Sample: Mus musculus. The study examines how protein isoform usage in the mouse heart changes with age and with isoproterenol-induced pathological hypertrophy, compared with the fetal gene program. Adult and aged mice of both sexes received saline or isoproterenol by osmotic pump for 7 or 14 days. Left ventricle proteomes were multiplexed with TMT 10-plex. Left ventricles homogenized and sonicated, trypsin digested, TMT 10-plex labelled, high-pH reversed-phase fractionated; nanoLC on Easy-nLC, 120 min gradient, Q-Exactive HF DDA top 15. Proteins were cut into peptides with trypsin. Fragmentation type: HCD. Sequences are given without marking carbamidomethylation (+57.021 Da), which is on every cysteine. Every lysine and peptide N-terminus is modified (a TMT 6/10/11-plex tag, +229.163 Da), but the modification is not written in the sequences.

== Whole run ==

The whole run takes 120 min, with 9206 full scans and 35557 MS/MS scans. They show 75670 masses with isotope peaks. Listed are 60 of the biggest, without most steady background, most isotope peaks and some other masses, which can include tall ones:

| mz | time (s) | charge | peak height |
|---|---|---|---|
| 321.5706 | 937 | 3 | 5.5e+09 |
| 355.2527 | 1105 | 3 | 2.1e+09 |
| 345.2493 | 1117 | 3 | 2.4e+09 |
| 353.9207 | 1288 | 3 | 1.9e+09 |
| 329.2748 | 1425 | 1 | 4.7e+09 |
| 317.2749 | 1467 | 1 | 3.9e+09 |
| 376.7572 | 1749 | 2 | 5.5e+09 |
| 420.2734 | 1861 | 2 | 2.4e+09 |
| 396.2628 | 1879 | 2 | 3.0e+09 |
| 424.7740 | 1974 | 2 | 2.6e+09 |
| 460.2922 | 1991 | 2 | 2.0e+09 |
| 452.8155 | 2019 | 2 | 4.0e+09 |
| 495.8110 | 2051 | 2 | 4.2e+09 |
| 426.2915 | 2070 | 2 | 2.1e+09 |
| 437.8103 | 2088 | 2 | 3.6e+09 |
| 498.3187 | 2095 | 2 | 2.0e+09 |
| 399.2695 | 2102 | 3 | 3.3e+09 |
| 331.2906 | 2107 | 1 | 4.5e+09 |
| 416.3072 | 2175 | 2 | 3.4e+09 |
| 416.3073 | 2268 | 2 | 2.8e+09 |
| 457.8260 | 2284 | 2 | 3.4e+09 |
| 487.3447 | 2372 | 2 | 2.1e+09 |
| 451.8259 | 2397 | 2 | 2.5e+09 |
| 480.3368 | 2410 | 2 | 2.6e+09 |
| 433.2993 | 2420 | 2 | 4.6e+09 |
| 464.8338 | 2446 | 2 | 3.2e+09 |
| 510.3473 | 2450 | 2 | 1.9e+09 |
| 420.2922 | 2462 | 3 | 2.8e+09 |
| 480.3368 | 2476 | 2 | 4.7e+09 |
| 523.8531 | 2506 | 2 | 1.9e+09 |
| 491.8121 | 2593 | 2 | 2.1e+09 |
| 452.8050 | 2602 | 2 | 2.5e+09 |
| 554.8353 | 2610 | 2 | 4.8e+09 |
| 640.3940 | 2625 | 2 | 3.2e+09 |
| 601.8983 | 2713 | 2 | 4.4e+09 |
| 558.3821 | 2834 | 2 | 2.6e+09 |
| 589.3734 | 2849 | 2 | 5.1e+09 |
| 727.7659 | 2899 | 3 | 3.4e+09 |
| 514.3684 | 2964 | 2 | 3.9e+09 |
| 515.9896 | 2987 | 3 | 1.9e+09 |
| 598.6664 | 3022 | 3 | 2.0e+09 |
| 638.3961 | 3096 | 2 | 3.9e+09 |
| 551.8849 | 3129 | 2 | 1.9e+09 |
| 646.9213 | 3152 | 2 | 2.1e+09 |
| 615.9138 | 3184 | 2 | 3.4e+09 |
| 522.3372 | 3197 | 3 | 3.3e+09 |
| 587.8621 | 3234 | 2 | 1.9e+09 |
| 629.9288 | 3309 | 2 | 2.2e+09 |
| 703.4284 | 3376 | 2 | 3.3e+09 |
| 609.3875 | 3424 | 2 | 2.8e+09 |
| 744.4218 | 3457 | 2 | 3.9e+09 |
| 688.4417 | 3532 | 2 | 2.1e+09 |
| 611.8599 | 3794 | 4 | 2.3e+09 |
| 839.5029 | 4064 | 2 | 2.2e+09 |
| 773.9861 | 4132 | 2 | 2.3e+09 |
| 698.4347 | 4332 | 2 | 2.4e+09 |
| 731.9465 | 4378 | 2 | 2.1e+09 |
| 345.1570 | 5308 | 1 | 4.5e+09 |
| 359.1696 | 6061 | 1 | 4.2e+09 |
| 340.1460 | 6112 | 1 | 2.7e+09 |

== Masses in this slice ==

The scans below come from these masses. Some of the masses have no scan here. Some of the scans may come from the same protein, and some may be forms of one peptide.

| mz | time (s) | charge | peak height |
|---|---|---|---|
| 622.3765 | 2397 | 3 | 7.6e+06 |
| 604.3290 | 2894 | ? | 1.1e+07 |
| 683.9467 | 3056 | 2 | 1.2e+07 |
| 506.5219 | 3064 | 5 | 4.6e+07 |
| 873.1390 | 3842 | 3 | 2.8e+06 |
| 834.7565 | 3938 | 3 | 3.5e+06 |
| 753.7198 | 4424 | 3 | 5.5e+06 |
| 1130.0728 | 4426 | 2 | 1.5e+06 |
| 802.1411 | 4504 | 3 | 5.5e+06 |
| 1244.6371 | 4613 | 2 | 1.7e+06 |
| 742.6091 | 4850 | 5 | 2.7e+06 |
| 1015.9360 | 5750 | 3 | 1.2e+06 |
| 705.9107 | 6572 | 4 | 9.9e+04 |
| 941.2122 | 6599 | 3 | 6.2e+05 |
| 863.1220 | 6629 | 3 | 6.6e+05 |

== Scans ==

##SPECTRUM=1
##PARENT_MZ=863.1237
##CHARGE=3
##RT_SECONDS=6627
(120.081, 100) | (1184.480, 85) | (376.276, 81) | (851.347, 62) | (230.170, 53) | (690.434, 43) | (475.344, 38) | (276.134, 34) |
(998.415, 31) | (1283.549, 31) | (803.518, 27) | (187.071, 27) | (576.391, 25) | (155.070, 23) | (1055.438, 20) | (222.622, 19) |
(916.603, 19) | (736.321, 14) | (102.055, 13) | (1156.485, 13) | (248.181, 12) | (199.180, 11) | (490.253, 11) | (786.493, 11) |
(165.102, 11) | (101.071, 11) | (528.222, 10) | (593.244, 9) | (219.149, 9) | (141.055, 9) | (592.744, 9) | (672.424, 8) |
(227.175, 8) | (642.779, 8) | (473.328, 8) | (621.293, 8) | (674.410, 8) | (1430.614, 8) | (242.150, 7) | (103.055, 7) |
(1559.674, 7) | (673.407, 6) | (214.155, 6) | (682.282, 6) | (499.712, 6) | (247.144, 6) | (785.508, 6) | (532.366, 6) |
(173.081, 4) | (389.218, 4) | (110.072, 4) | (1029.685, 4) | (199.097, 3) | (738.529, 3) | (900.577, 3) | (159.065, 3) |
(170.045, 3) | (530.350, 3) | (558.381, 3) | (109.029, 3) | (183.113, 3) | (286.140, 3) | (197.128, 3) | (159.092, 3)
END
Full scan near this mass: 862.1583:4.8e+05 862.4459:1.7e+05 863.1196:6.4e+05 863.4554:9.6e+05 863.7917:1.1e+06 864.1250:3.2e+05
Annotated peaks: 101.071 (imm Q), 102.055 (imm E), 120.081 (imm F), 187.071 (int. GE), 199.180 (int. II-CO), 214.155 (int. QI-CO), 219.149 (int. VF-CO), 227.175 (int. II), 230.170 (intact tag), 242.150 (int. QI), 247.144 (int. VF), 276.134 (int. FQ), 286.140 (int. GEV), 376.276 (y1), 389.218 (int. FQI), 475.344 (y2), 490.253 (b2), 558.381 (y3-H2O), 576.391 (y3), 621.293 (b3), 672.424 (y4-H2O), 673.407 (y4-NH3), 690.434 (y4), 736.321 (b4), 785.508 (y5-H2O), 786.493 (y5-NH3), 803.518 (y5), 851.347 (b5), 916.603 (y6), 998.415 (b6), 1029.685 (y7), 1055.438 (b7), 1156.485 (a8), 1184.480 (b8), 1283.549 (b9), 1430.614 (b10)
Proposed sequence: MEMDDFGEVFQIILNTVK, near certain, 99%
From: Protein diaphanous homolog 1 (Diaph1, O08808)

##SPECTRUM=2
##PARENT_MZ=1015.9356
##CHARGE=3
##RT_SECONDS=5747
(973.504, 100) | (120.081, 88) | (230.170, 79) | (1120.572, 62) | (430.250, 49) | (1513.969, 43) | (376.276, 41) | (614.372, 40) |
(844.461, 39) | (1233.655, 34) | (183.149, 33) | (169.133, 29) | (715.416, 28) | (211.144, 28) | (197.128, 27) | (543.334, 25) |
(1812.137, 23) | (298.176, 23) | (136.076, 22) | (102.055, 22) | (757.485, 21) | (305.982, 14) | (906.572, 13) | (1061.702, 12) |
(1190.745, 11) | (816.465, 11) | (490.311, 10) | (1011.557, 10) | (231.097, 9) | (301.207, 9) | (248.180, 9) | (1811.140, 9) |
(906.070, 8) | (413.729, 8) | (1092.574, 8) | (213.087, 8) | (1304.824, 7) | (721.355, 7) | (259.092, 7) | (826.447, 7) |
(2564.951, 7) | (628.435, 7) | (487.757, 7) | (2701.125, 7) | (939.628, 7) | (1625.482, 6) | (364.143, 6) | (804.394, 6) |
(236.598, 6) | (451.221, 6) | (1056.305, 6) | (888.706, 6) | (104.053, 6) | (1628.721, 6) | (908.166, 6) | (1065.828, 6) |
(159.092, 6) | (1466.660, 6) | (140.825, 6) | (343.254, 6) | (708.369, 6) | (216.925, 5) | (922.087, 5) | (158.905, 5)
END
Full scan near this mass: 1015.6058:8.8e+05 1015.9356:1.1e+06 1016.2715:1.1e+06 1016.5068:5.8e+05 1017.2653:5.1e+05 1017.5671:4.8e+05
Annotated peaks: 102.055 (imm E), 120.081 (imm F), 169.133 (int. PV-CO), 183.149 (int. LP-CO), 197.128 (int. PV), 211.144 (int. LP), 213.087 (int. TE-H2O), 230.170 (intact tag), 231.097 (int. TE), 259.092 (int. EE), 298.176 (int. PVT), 301.207 (b1), 376.276 (y1), 430.250 (b2), 543.334 (b3), 614.372 (b4), 628.435 (y3-NH3), 715.416 (b5), 757.485 (y11++), 816.465 (a6), 826.447 (b6-H2O), 844.461 (b6), 906.070 (y14++), 906.572 (y14++ isotope), 973.504 (b7), 1061.702 (y7), 1092.574 (a8), 1120.572 (b8), 1190.745 (y8), 1233.655 (b9), 1513.969 (y11), 1811.140 (y14), 1812.137 (y14 isotope)
Proposed sequence: AELATEEFLPVTPILEGFVILRK at M+2, near certain, 99%
From: 26S proteasome non-ATPase regulatory subunit 2 (Psmd2, Q8VDM4)

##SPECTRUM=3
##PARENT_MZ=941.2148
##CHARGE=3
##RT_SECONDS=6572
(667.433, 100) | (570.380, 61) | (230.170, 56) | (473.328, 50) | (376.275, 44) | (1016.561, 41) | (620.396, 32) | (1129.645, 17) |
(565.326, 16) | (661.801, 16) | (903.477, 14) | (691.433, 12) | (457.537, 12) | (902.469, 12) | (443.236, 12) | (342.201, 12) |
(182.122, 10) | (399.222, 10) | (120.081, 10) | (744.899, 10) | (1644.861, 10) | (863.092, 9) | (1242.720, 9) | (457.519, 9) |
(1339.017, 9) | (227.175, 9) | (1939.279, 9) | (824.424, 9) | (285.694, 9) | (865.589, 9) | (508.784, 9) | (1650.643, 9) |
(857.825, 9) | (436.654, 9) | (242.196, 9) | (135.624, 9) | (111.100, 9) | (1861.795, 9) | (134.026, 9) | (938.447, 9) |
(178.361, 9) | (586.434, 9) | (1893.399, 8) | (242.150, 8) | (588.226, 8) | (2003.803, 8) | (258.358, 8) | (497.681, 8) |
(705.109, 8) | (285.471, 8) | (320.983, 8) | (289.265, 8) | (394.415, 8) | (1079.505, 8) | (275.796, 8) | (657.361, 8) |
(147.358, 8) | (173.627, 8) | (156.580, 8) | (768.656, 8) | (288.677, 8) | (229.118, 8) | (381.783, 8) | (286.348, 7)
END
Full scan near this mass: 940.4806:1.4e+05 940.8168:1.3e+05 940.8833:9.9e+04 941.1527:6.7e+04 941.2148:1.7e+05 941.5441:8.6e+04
Annotated peaks: 120.081 (imm F), 230.170 (intact tag), 285.694 (y3++), 342.201 (int. LLD), 376.275 (y1), 473.328 (y2), 570.380 (y3), 667.433 (y4), 903.477 (b7), 1016.561 (b8), 1129.645 (b9), 1242.720 (b10)
Proposed sequence: FLGPDGSLLLDLLQLAEEPPPK at M+1, very likely, 90%
From: Nicotinate phosphoribosyltransferase (Naprt, Q8CC86)

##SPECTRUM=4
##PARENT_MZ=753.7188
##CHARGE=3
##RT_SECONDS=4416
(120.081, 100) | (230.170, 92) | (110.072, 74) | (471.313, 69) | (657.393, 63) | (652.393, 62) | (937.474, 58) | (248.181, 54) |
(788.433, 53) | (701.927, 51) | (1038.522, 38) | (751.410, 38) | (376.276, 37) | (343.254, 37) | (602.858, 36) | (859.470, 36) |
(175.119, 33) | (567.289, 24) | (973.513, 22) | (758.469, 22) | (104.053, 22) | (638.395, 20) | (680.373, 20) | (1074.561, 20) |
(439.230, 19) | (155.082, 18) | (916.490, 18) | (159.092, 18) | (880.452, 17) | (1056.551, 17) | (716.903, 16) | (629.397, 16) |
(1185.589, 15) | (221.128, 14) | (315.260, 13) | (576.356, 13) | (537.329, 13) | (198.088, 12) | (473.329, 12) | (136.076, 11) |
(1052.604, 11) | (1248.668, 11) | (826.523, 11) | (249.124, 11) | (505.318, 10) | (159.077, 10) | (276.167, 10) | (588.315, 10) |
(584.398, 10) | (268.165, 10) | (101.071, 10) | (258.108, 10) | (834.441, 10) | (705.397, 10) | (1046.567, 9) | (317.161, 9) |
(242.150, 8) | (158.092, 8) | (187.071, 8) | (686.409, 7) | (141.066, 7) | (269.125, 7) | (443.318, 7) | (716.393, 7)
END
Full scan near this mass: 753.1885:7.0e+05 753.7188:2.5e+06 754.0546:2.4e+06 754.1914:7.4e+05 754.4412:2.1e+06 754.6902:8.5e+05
Annotated peaks: 101.071 (imm Q), 104.053 (imm M), 120.081 (imm F), 136.076 (imm Y), 141.066 (int. GT-H2O), 158.092 (y1-NH3), 159.077 (int. GT), 159.092 (imm W), 175.119 (y1), 187.071 (int. GE), 221.128 (int. TF-CO), 230.170 (intact tag), 242.150 (int. LQ), 249.124 (int. TF), 258.108 (int. GEA), 276.167 (y2), 315.260 (a1), 343.254 (b1), 439.230 (y3), 443.318 (a2), 471.313 (b2), 567.289 (y4), 629.397 (a3), 657.393 (b3), 680.373 (y5), 751.410 (y6), 788.433 (b4), 859.470 (b5), 880.452 (y7), 916.490 (b6), 937.474 (y8), 973.513 (b7), 1038.522 (y9), 1046.567 (a8), 1056.551 (b8-H2O), 1074.561 (b8), 1185.589 (y10)
Proposed sequence: LQWMAGGTFTGEALQYTR, near certain, 99%
From: Collagen alpha-1(VI) chain (Col6a1, Q04857)

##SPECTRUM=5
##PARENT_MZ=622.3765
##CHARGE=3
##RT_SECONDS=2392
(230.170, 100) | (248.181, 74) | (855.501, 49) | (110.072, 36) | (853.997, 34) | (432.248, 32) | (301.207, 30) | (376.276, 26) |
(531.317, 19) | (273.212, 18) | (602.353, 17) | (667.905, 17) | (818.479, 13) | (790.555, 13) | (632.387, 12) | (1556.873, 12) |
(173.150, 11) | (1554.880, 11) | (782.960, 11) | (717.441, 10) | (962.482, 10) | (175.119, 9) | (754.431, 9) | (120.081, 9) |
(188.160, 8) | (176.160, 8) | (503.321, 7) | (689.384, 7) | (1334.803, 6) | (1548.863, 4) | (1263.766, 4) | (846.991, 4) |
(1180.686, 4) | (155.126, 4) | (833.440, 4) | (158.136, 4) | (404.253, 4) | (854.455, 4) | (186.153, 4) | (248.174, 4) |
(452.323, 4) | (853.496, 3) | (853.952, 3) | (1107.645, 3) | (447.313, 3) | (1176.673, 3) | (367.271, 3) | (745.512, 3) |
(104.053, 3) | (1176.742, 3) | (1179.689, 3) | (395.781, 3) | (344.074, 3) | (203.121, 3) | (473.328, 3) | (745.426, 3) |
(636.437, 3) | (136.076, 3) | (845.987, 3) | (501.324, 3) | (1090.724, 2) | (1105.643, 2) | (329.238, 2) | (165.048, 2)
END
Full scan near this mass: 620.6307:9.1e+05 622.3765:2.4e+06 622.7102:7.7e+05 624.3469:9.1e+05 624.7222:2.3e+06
Annotated peaks: 104.053 (imm M), 230.170 (intact tag), 273.212 (a1), 301.207 (b1), 367.271 (y2++), 376.276 (y1), 395.781 (y3++), 404.253 (a2), 432.248 (b2), 452.323 (y4++), 503.321 (a3), 531.317 (b3), 602.353 (b4), 632.387 (y8++), 667.905 (y9++), 689.384 (b5), 717.441 (y10++), 745.426 (b11++), 782.960 (y11++), 790.555 (y3), 833.440 (b7), 962.482 (b8), 1176.742 (y7), 1263.766 (y8), 1334.803 (y9)
Proposed sequence: AMVASGSELGKK, near certain, 99%
From: Adenylate kinase 2, mitochondrial (Ak2, Q9WTP6)

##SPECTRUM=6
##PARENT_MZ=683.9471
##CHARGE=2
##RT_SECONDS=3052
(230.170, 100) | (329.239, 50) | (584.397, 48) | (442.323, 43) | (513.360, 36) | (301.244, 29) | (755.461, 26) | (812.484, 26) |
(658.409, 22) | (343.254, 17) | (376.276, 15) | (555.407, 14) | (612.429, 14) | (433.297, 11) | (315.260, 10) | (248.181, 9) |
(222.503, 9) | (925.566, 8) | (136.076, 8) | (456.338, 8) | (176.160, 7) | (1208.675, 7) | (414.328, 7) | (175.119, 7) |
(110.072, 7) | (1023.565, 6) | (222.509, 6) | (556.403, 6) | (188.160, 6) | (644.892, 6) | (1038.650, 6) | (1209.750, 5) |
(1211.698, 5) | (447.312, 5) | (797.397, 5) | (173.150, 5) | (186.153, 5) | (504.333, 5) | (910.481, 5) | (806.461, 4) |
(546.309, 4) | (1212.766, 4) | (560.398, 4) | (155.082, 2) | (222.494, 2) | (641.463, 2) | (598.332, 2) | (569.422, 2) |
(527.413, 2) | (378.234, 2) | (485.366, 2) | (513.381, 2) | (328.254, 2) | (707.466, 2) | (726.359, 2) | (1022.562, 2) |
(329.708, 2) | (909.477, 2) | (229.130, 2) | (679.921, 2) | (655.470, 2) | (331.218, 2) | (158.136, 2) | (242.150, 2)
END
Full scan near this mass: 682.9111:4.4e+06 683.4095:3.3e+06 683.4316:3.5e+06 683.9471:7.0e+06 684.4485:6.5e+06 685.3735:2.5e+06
Annotated peaks: 155.082 (int. GP), 230.170 (intact tag), 301.244 (a1), 329.239 (b1), 329.708 (y5++), 376.276 (y1), 378.234 (y6++), 414.328 (a2), 433.297 (y2), 442.323 (b2), 504.333 (y3), 527.413 (a3), 555.407 (b3), 612.429 (b4), 658.409 (y5), 755.461 (y6), 812.484 (y7), 925.566 (y8), 1038.650 (y9)
Proposed sequence: VLLGPPGAGK, near certain, 99%
From: Adenylate kinase 2, mitochondrial (Ak2, Q9WTP6)

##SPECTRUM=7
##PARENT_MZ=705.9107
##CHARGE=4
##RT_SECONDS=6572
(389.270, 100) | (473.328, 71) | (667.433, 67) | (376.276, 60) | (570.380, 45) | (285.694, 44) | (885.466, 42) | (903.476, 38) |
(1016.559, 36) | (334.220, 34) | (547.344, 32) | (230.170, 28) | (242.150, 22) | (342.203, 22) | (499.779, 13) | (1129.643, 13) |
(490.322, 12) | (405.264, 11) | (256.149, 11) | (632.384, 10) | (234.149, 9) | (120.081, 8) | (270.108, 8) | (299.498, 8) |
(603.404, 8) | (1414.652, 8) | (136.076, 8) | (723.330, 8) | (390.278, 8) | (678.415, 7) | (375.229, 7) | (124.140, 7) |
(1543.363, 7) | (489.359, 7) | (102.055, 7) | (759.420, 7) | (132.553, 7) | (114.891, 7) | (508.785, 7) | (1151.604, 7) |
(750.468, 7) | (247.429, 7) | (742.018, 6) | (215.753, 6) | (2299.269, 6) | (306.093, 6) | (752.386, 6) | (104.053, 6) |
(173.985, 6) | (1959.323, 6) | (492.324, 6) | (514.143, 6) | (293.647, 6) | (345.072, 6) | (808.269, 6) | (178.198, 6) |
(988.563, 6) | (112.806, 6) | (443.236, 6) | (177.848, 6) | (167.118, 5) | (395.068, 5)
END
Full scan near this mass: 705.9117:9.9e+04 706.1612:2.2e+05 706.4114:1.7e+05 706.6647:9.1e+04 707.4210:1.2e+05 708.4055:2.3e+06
Annotated peaks: 102.055 (imm E), 120.081 (imm F), 230.170 (intact tag), 242.150 (int. LQ), 270.108 (int. GPD), 285.694 (y3++), 334.220 (y4++), 342.203 (int. LLD), 376.276 (y1), 473.328 (y2), 490.322 (b2), 547.344 (b3), 570.380 (y3), 667.433 (y4), 759.420 (b5), 885.466 (b7-H2O), 903.476 (b7), 988.563 (a8), 1016.559 (b8), 1129.643 (b9)
Proposed sequence: FLGPDGSLLLDLLQLAEEPPPK, very likely, 90%
From: Nicotinate phosphoribosyltransferase (Naprt, Q8CC86)

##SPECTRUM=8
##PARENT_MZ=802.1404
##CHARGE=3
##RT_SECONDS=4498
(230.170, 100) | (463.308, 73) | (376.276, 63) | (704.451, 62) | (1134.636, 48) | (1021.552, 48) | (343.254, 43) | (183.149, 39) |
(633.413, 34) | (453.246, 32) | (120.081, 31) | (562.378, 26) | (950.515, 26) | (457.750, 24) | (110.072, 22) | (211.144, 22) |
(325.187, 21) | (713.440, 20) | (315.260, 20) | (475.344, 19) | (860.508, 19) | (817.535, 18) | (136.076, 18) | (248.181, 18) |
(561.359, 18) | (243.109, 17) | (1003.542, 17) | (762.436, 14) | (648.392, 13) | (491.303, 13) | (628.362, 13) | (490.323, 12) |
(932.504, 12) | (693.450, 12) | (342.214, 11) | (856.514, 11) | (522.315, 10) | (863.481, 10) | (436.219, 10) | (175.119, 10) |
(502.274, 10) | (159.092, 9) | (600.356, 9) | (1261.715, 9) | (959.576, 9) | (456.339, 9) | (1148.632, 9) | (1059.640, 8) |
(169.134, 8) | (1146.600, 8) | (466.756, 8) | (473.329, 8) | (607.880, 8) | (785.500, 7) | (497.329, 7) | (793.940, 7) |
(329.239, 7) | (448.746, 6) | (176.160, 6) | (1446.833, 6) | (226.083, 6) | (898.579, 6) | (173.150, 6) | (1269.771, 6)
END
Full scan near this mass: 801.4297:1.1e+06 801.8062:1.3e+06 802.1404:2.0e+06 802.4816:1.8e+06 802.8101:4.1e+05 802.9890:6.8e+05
Annotated peaks: 110.072 (imm H), 120.081 (imm F), 175.119 (y1), 230.170 (intact tag), 522.315 (y4), 600.356 (b4), 713.440 (b5), 860.508 (b6), 959.576 (b7), 1146.600 (y10)
Proposed sequence: AGIEIFVVVVGPQVNEPHIR at M+2, toss-up, 40%
From: Collagen alpha-1(VI) chain (Col6a1, Q04857), if the peptide is right

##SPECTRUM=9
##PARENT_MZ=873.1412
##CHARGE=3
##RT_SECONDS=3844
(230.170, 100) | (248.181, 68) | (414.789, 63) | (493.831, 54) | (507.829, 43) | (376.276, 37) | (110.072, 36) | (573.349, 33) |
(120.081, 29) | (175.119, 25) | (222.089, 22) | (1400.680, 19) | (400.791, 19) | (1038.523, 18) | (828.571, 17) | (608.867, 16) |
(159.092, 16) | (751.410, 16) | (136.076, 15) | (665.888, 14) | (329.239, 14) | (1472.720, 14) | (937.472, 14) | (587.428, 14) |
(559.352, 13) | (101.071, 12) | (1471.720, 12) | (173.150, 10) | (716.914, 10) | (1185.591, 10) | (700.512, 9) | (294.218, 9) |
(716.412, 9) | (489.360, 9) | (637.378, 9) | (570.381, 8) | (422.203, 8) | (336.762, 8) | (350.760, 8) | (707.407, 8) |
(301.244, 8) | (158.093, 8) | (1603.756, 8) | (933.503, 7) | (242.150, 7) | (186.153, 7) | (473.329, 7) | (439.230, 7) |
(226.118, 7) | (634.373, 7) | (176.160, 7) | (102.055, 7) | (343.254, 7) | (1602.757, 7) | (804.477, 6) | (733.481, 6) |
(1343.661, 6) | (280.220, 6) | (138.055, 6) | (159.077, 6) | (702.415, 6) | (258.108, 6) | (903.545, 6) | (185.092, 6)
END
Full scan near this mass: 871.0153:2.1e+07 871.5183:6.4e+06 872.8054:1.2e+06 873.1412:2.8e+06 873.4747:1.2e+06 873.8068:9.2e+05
Annotated peaks: 101.071 (imm Q), 102.055 (imm E), 120.081 (imm F), 136.076 (imm Y), 158.093 (y1-NH3), 159.077 (int. GT), 159.092 (imm W), 175.119 (y1), 230.170 (intact tag), 242.150 (int. LQ), 258.108 (int. GEA), 294.218 (b1++), 350.760 (b2++), 414.789 (b3++), 422.203 (y3-NH3), 439.230 (y3), 507.829 (b4++), 573.349 (b5++), 587.428 (b1), 608.867 (b6++), 637.378 (b7++), 665.888 (b8++), 700.512 (b2), 707.407 (b9-H2O++), 716.412 (b9++), 716.914 (b9++ isotope), 751.410 (y6), 828.571 (b3), 933.503 (b13++), 937.472 (y8), 1038.523 (y9), 1185.591 (y10), 1343.661 (y12), 1400.680 (y13), 1471.720 (y14), 1472.720 (y14 isotope), 1602.757 (y15), 1603.756 (y15 isotope)
Proposed sequence: KLQWMAGGTFTGEALQYTR at M+1, near certain, 99%
From: Collagen alpha-1(VI) chain (Col6a1, Q04857)

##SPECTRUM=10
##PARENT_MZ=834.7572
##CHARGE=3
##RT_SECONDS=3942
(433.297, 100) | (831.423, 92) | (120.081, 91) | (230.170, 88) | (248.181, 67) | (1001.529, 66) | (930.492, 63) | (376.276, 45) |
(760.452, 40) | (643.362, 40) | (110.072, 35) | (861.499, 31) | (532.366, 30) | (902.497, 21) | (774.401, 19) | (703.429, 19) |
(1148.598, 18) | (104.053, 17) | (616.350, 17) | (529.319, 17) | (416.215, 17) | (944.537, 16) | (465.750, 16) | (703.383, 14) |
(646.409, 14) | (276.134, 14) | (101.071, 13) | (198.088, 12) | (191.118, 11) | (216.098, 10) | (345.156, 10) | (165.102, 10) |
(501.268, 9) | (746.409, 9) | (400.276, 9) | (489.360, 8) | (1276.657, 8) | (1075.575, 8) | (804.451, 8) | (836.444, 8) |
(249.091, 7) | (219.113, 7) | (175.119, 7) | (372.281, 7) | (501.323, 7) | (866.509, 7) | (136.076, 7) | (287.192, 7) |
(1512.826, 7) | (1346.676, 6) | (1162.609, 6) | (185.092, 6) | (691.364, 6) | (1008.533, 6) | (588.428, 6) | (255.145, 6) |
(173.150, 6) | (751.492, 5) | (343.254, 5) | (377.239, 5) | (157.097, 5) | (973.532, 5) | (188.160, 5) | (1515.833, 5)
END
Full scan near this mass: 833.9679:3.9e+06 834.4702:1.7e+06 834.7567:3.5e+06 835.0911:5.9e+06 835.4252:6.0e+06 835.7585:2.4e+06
Annotated peaks: 101.071 (imm Q), 104.053 (imm M), 120.081 (imm F), 157.097 (int. GV), 191.118 (int. AF-CO), 198.088 (int. QS-H2O), 216.098 (int. QS), 219.113 (int. AF), 230.170 (intact tag), 249.091 (int. M[Oxidation]T), 276.134 (int. FQ), 287.192 (b1), 372.281 (a2), 376.276 (y1), 400.276 (b2), 433.297 (y2), 501.323 (a3), 529.319 (b3), 532.366 (y3), 643.362 (b4), 646.409 (y4), 703.429 (y5), 746.409 (a5), 760.452 (y6), 774.401 (b5), 831.423 (b6), 861.499 (y7), 902.497 (a7), 930.492 (b7), 944.537 (y8-CH4SO), 973.532 (a8), 1001.529 (b8), 1008.533 (y8), 1075.575 (y9-CH4SO), 1148.598 (b9), 1162.609 (y10-CH4SO), 1276.657 (b10)
Proposed sequence: GLENMGVAFQSMM[Oxidation]TGGNVGK, very likely, 90%; alternatively GLENMGVAFQSM[Oxidation]MTGGNVGK, long shot, 5%
Localization is not certain.
From: Prostaglandin reductase 2 (Ptgr2, Q8VDQ1)

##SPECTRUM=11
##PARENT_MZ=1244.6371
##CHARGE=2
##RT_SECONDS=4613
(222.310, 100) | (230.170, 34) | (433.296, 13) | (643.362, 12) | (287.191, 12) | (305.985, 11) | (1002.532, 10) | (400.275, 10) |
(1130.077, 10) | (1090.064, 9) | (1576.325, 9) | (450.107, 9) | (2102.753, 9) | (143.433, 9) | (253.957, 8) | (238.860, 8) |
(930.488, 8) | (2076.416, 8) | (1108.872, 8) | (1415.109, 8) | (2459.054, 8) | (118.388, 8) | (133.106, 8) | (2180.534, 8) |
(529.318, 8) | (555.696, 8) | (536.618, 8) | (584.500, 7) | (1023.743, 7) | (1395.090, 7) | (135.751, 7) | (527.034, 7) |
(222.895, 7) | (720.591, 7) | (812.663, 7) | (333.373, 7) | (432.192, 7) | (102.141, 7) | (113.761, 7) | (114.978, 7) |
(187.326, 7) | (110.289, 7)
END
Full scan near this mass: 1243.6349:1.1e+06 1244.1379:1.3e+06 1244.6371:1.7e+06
Annotated peaks: 230.170 (intact tag), 287.191 (b1), 400.275 (b2), 433.296 (y2), 529.318 (b3), 643.362 (b4), 930.488 (b7)
Proposed sequence: GLENMGVAFQSMMTGGNVGK at M+2, very likely, 90%
From: Prostaglandin reductase 2 (Ptgr2, Q8VDQ1)

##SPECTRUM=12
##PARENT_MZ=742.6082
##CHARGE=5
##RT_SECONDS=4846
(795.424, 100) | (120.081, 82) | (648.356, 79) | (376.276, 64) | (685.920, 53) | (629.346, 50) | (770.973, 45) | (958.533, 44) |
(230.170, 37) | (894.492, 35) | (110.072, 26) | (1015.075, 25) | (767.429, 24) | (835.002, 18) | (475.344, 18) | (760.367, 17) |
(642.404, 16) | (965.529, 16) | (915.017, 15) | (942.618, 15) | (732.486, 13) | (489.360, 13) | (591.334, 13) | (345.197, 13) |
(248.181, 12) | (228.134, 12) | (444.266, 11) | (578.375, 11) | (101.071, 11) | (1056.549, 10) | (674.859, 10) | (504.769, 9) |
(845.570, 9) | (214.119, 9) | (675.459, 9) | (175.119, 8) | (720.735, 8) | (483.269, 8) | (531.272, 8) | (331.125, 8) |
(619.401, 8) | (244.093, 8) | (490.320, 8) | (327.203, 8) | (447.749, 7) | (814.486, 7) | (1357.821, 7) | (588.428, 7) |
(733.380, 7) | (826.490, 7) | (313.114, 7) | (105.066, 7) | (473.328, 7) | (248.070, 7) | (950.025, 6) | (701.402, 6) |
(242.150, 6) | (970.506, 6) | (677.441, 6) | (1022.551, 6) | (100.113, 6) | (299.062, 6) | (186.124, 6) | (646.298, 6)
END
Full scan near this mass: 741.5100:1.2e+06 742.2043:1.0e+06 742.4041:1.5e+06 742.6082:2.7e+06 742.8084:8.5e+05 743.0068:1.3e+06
Annotated peaks: 101.071 (imm Q), 120.081 (imm F), 186.124 (int. NV-CO), 214.119 (int. NV), 228.134 (int. LN), 230.170 (intact tag), 242.150 (int. QL), 244.093 (int. DQ), 248.070 (int. SC), 313.114 (int. SDQ-H2O), 327.203 (int. LNV), 331.125 (int. SDQ), 345.197 (b1), 376.276 (y1), 444.266 (b2), 475.344 (y2), 578.375 (y9++), 588.428 (y3), 591.334 (b3), 642.404 (y10++), 648.356 (b4), 675.459 (y4), 685.920 (y11++), 767.429 (a5), 770.973 (y13++), 795.424 (b5), 826.490 (y14-NH3++), 835.002 (y14++), 845.570 (y6), 894.492 (b6), 915.017 (y15++), 942.618 (y7), 950.025 (y16-NH3++), 958.533 (y16++), 965.529 (b7), 1015.075 (y17++), 1022.551 (b8)
Proposed sequence: DVFGFVAGSDQLNVISCQGLSQGRPGISLVK at M+2, very likely, 95%
From: Collagen alpha-1(VI) chain (Col6a1, Q04857)

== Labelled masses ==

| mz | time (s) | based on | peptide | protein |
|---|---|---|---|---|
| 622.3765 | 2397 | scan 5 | AMVASGSELGKK | Ak2 |
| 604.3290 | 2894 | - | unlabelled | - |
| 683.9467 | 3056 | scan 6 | VLLGPPGAGK | Ak2 |
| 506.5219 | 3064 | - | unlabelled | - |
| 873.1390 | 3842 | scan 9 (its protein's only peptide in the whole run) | KLQWMAGGTFTGEALQYTR at M+1 | Col6a1 (rests on one peptide) |
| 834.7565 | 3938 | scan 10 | GLENMGVAFQSMM[Oxidation]TGGNVGK (site uncertain) | Ptgr2 |
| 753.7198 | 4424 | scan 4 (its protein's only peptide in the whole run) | LQWMAGGTFTGEALQYTR | Col6a1 (rests on one peptide) |
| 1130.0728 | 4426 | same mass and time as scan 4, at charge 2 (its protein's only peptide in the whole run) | LQWMAGGTFTGEALQYTR | Col6a1 (rests on one peptide) |
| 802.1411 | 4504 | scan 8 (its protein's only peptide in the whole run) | AGIEIFVVVVGPQVNEPHIR at M+2 (only a guess) | Col6a1, if the peptide is right (rests on one peptide) |
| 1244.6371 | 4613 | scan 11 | GLENMGVAFQSMMTGGNVGK at M+2 | Ptgr2 |
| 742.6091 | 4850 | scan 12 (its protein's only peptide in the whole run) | DVFGFVAGSDQLNVISCQGLSQGRPGISLVK at M+2 | Col6a1 (rests on one peptide) |
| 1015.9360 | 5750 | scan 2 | AELATEEFLPVTPILEGFVILRK at M+2 | Psmd2 |
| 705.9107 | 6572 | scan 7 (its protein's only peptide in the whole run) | FLGPDGSLLLDLLQLAEEPPPK | Naprt (rests on one peptide) |
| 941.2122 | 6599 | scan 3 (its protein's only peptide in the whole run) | FLGPDGSLLLDLLQLAEEPPPK at M+1 | Naprt (rests on one peptide) |
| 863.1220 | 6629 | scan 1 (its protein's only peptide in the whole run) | MEMDDFGEVFQIILNTVK | Diaph1 (rests on one peptide) |

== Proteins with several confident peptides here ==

- Scans 4, 9 and 12: 3 peptides of Collagen alpha-1(VI) chain (Col6a1, Q04857). These scans cover residues 692-710 and 757-787 of its 1025 residues. Scan 8 may belong here too.
- Scans 5 and 6: 2 peptides of Adenylate kinase 2, mitochondrial (Ak2, Q9WTP6). These scans cover residues 19-28 and 52-63 of its 239 residues.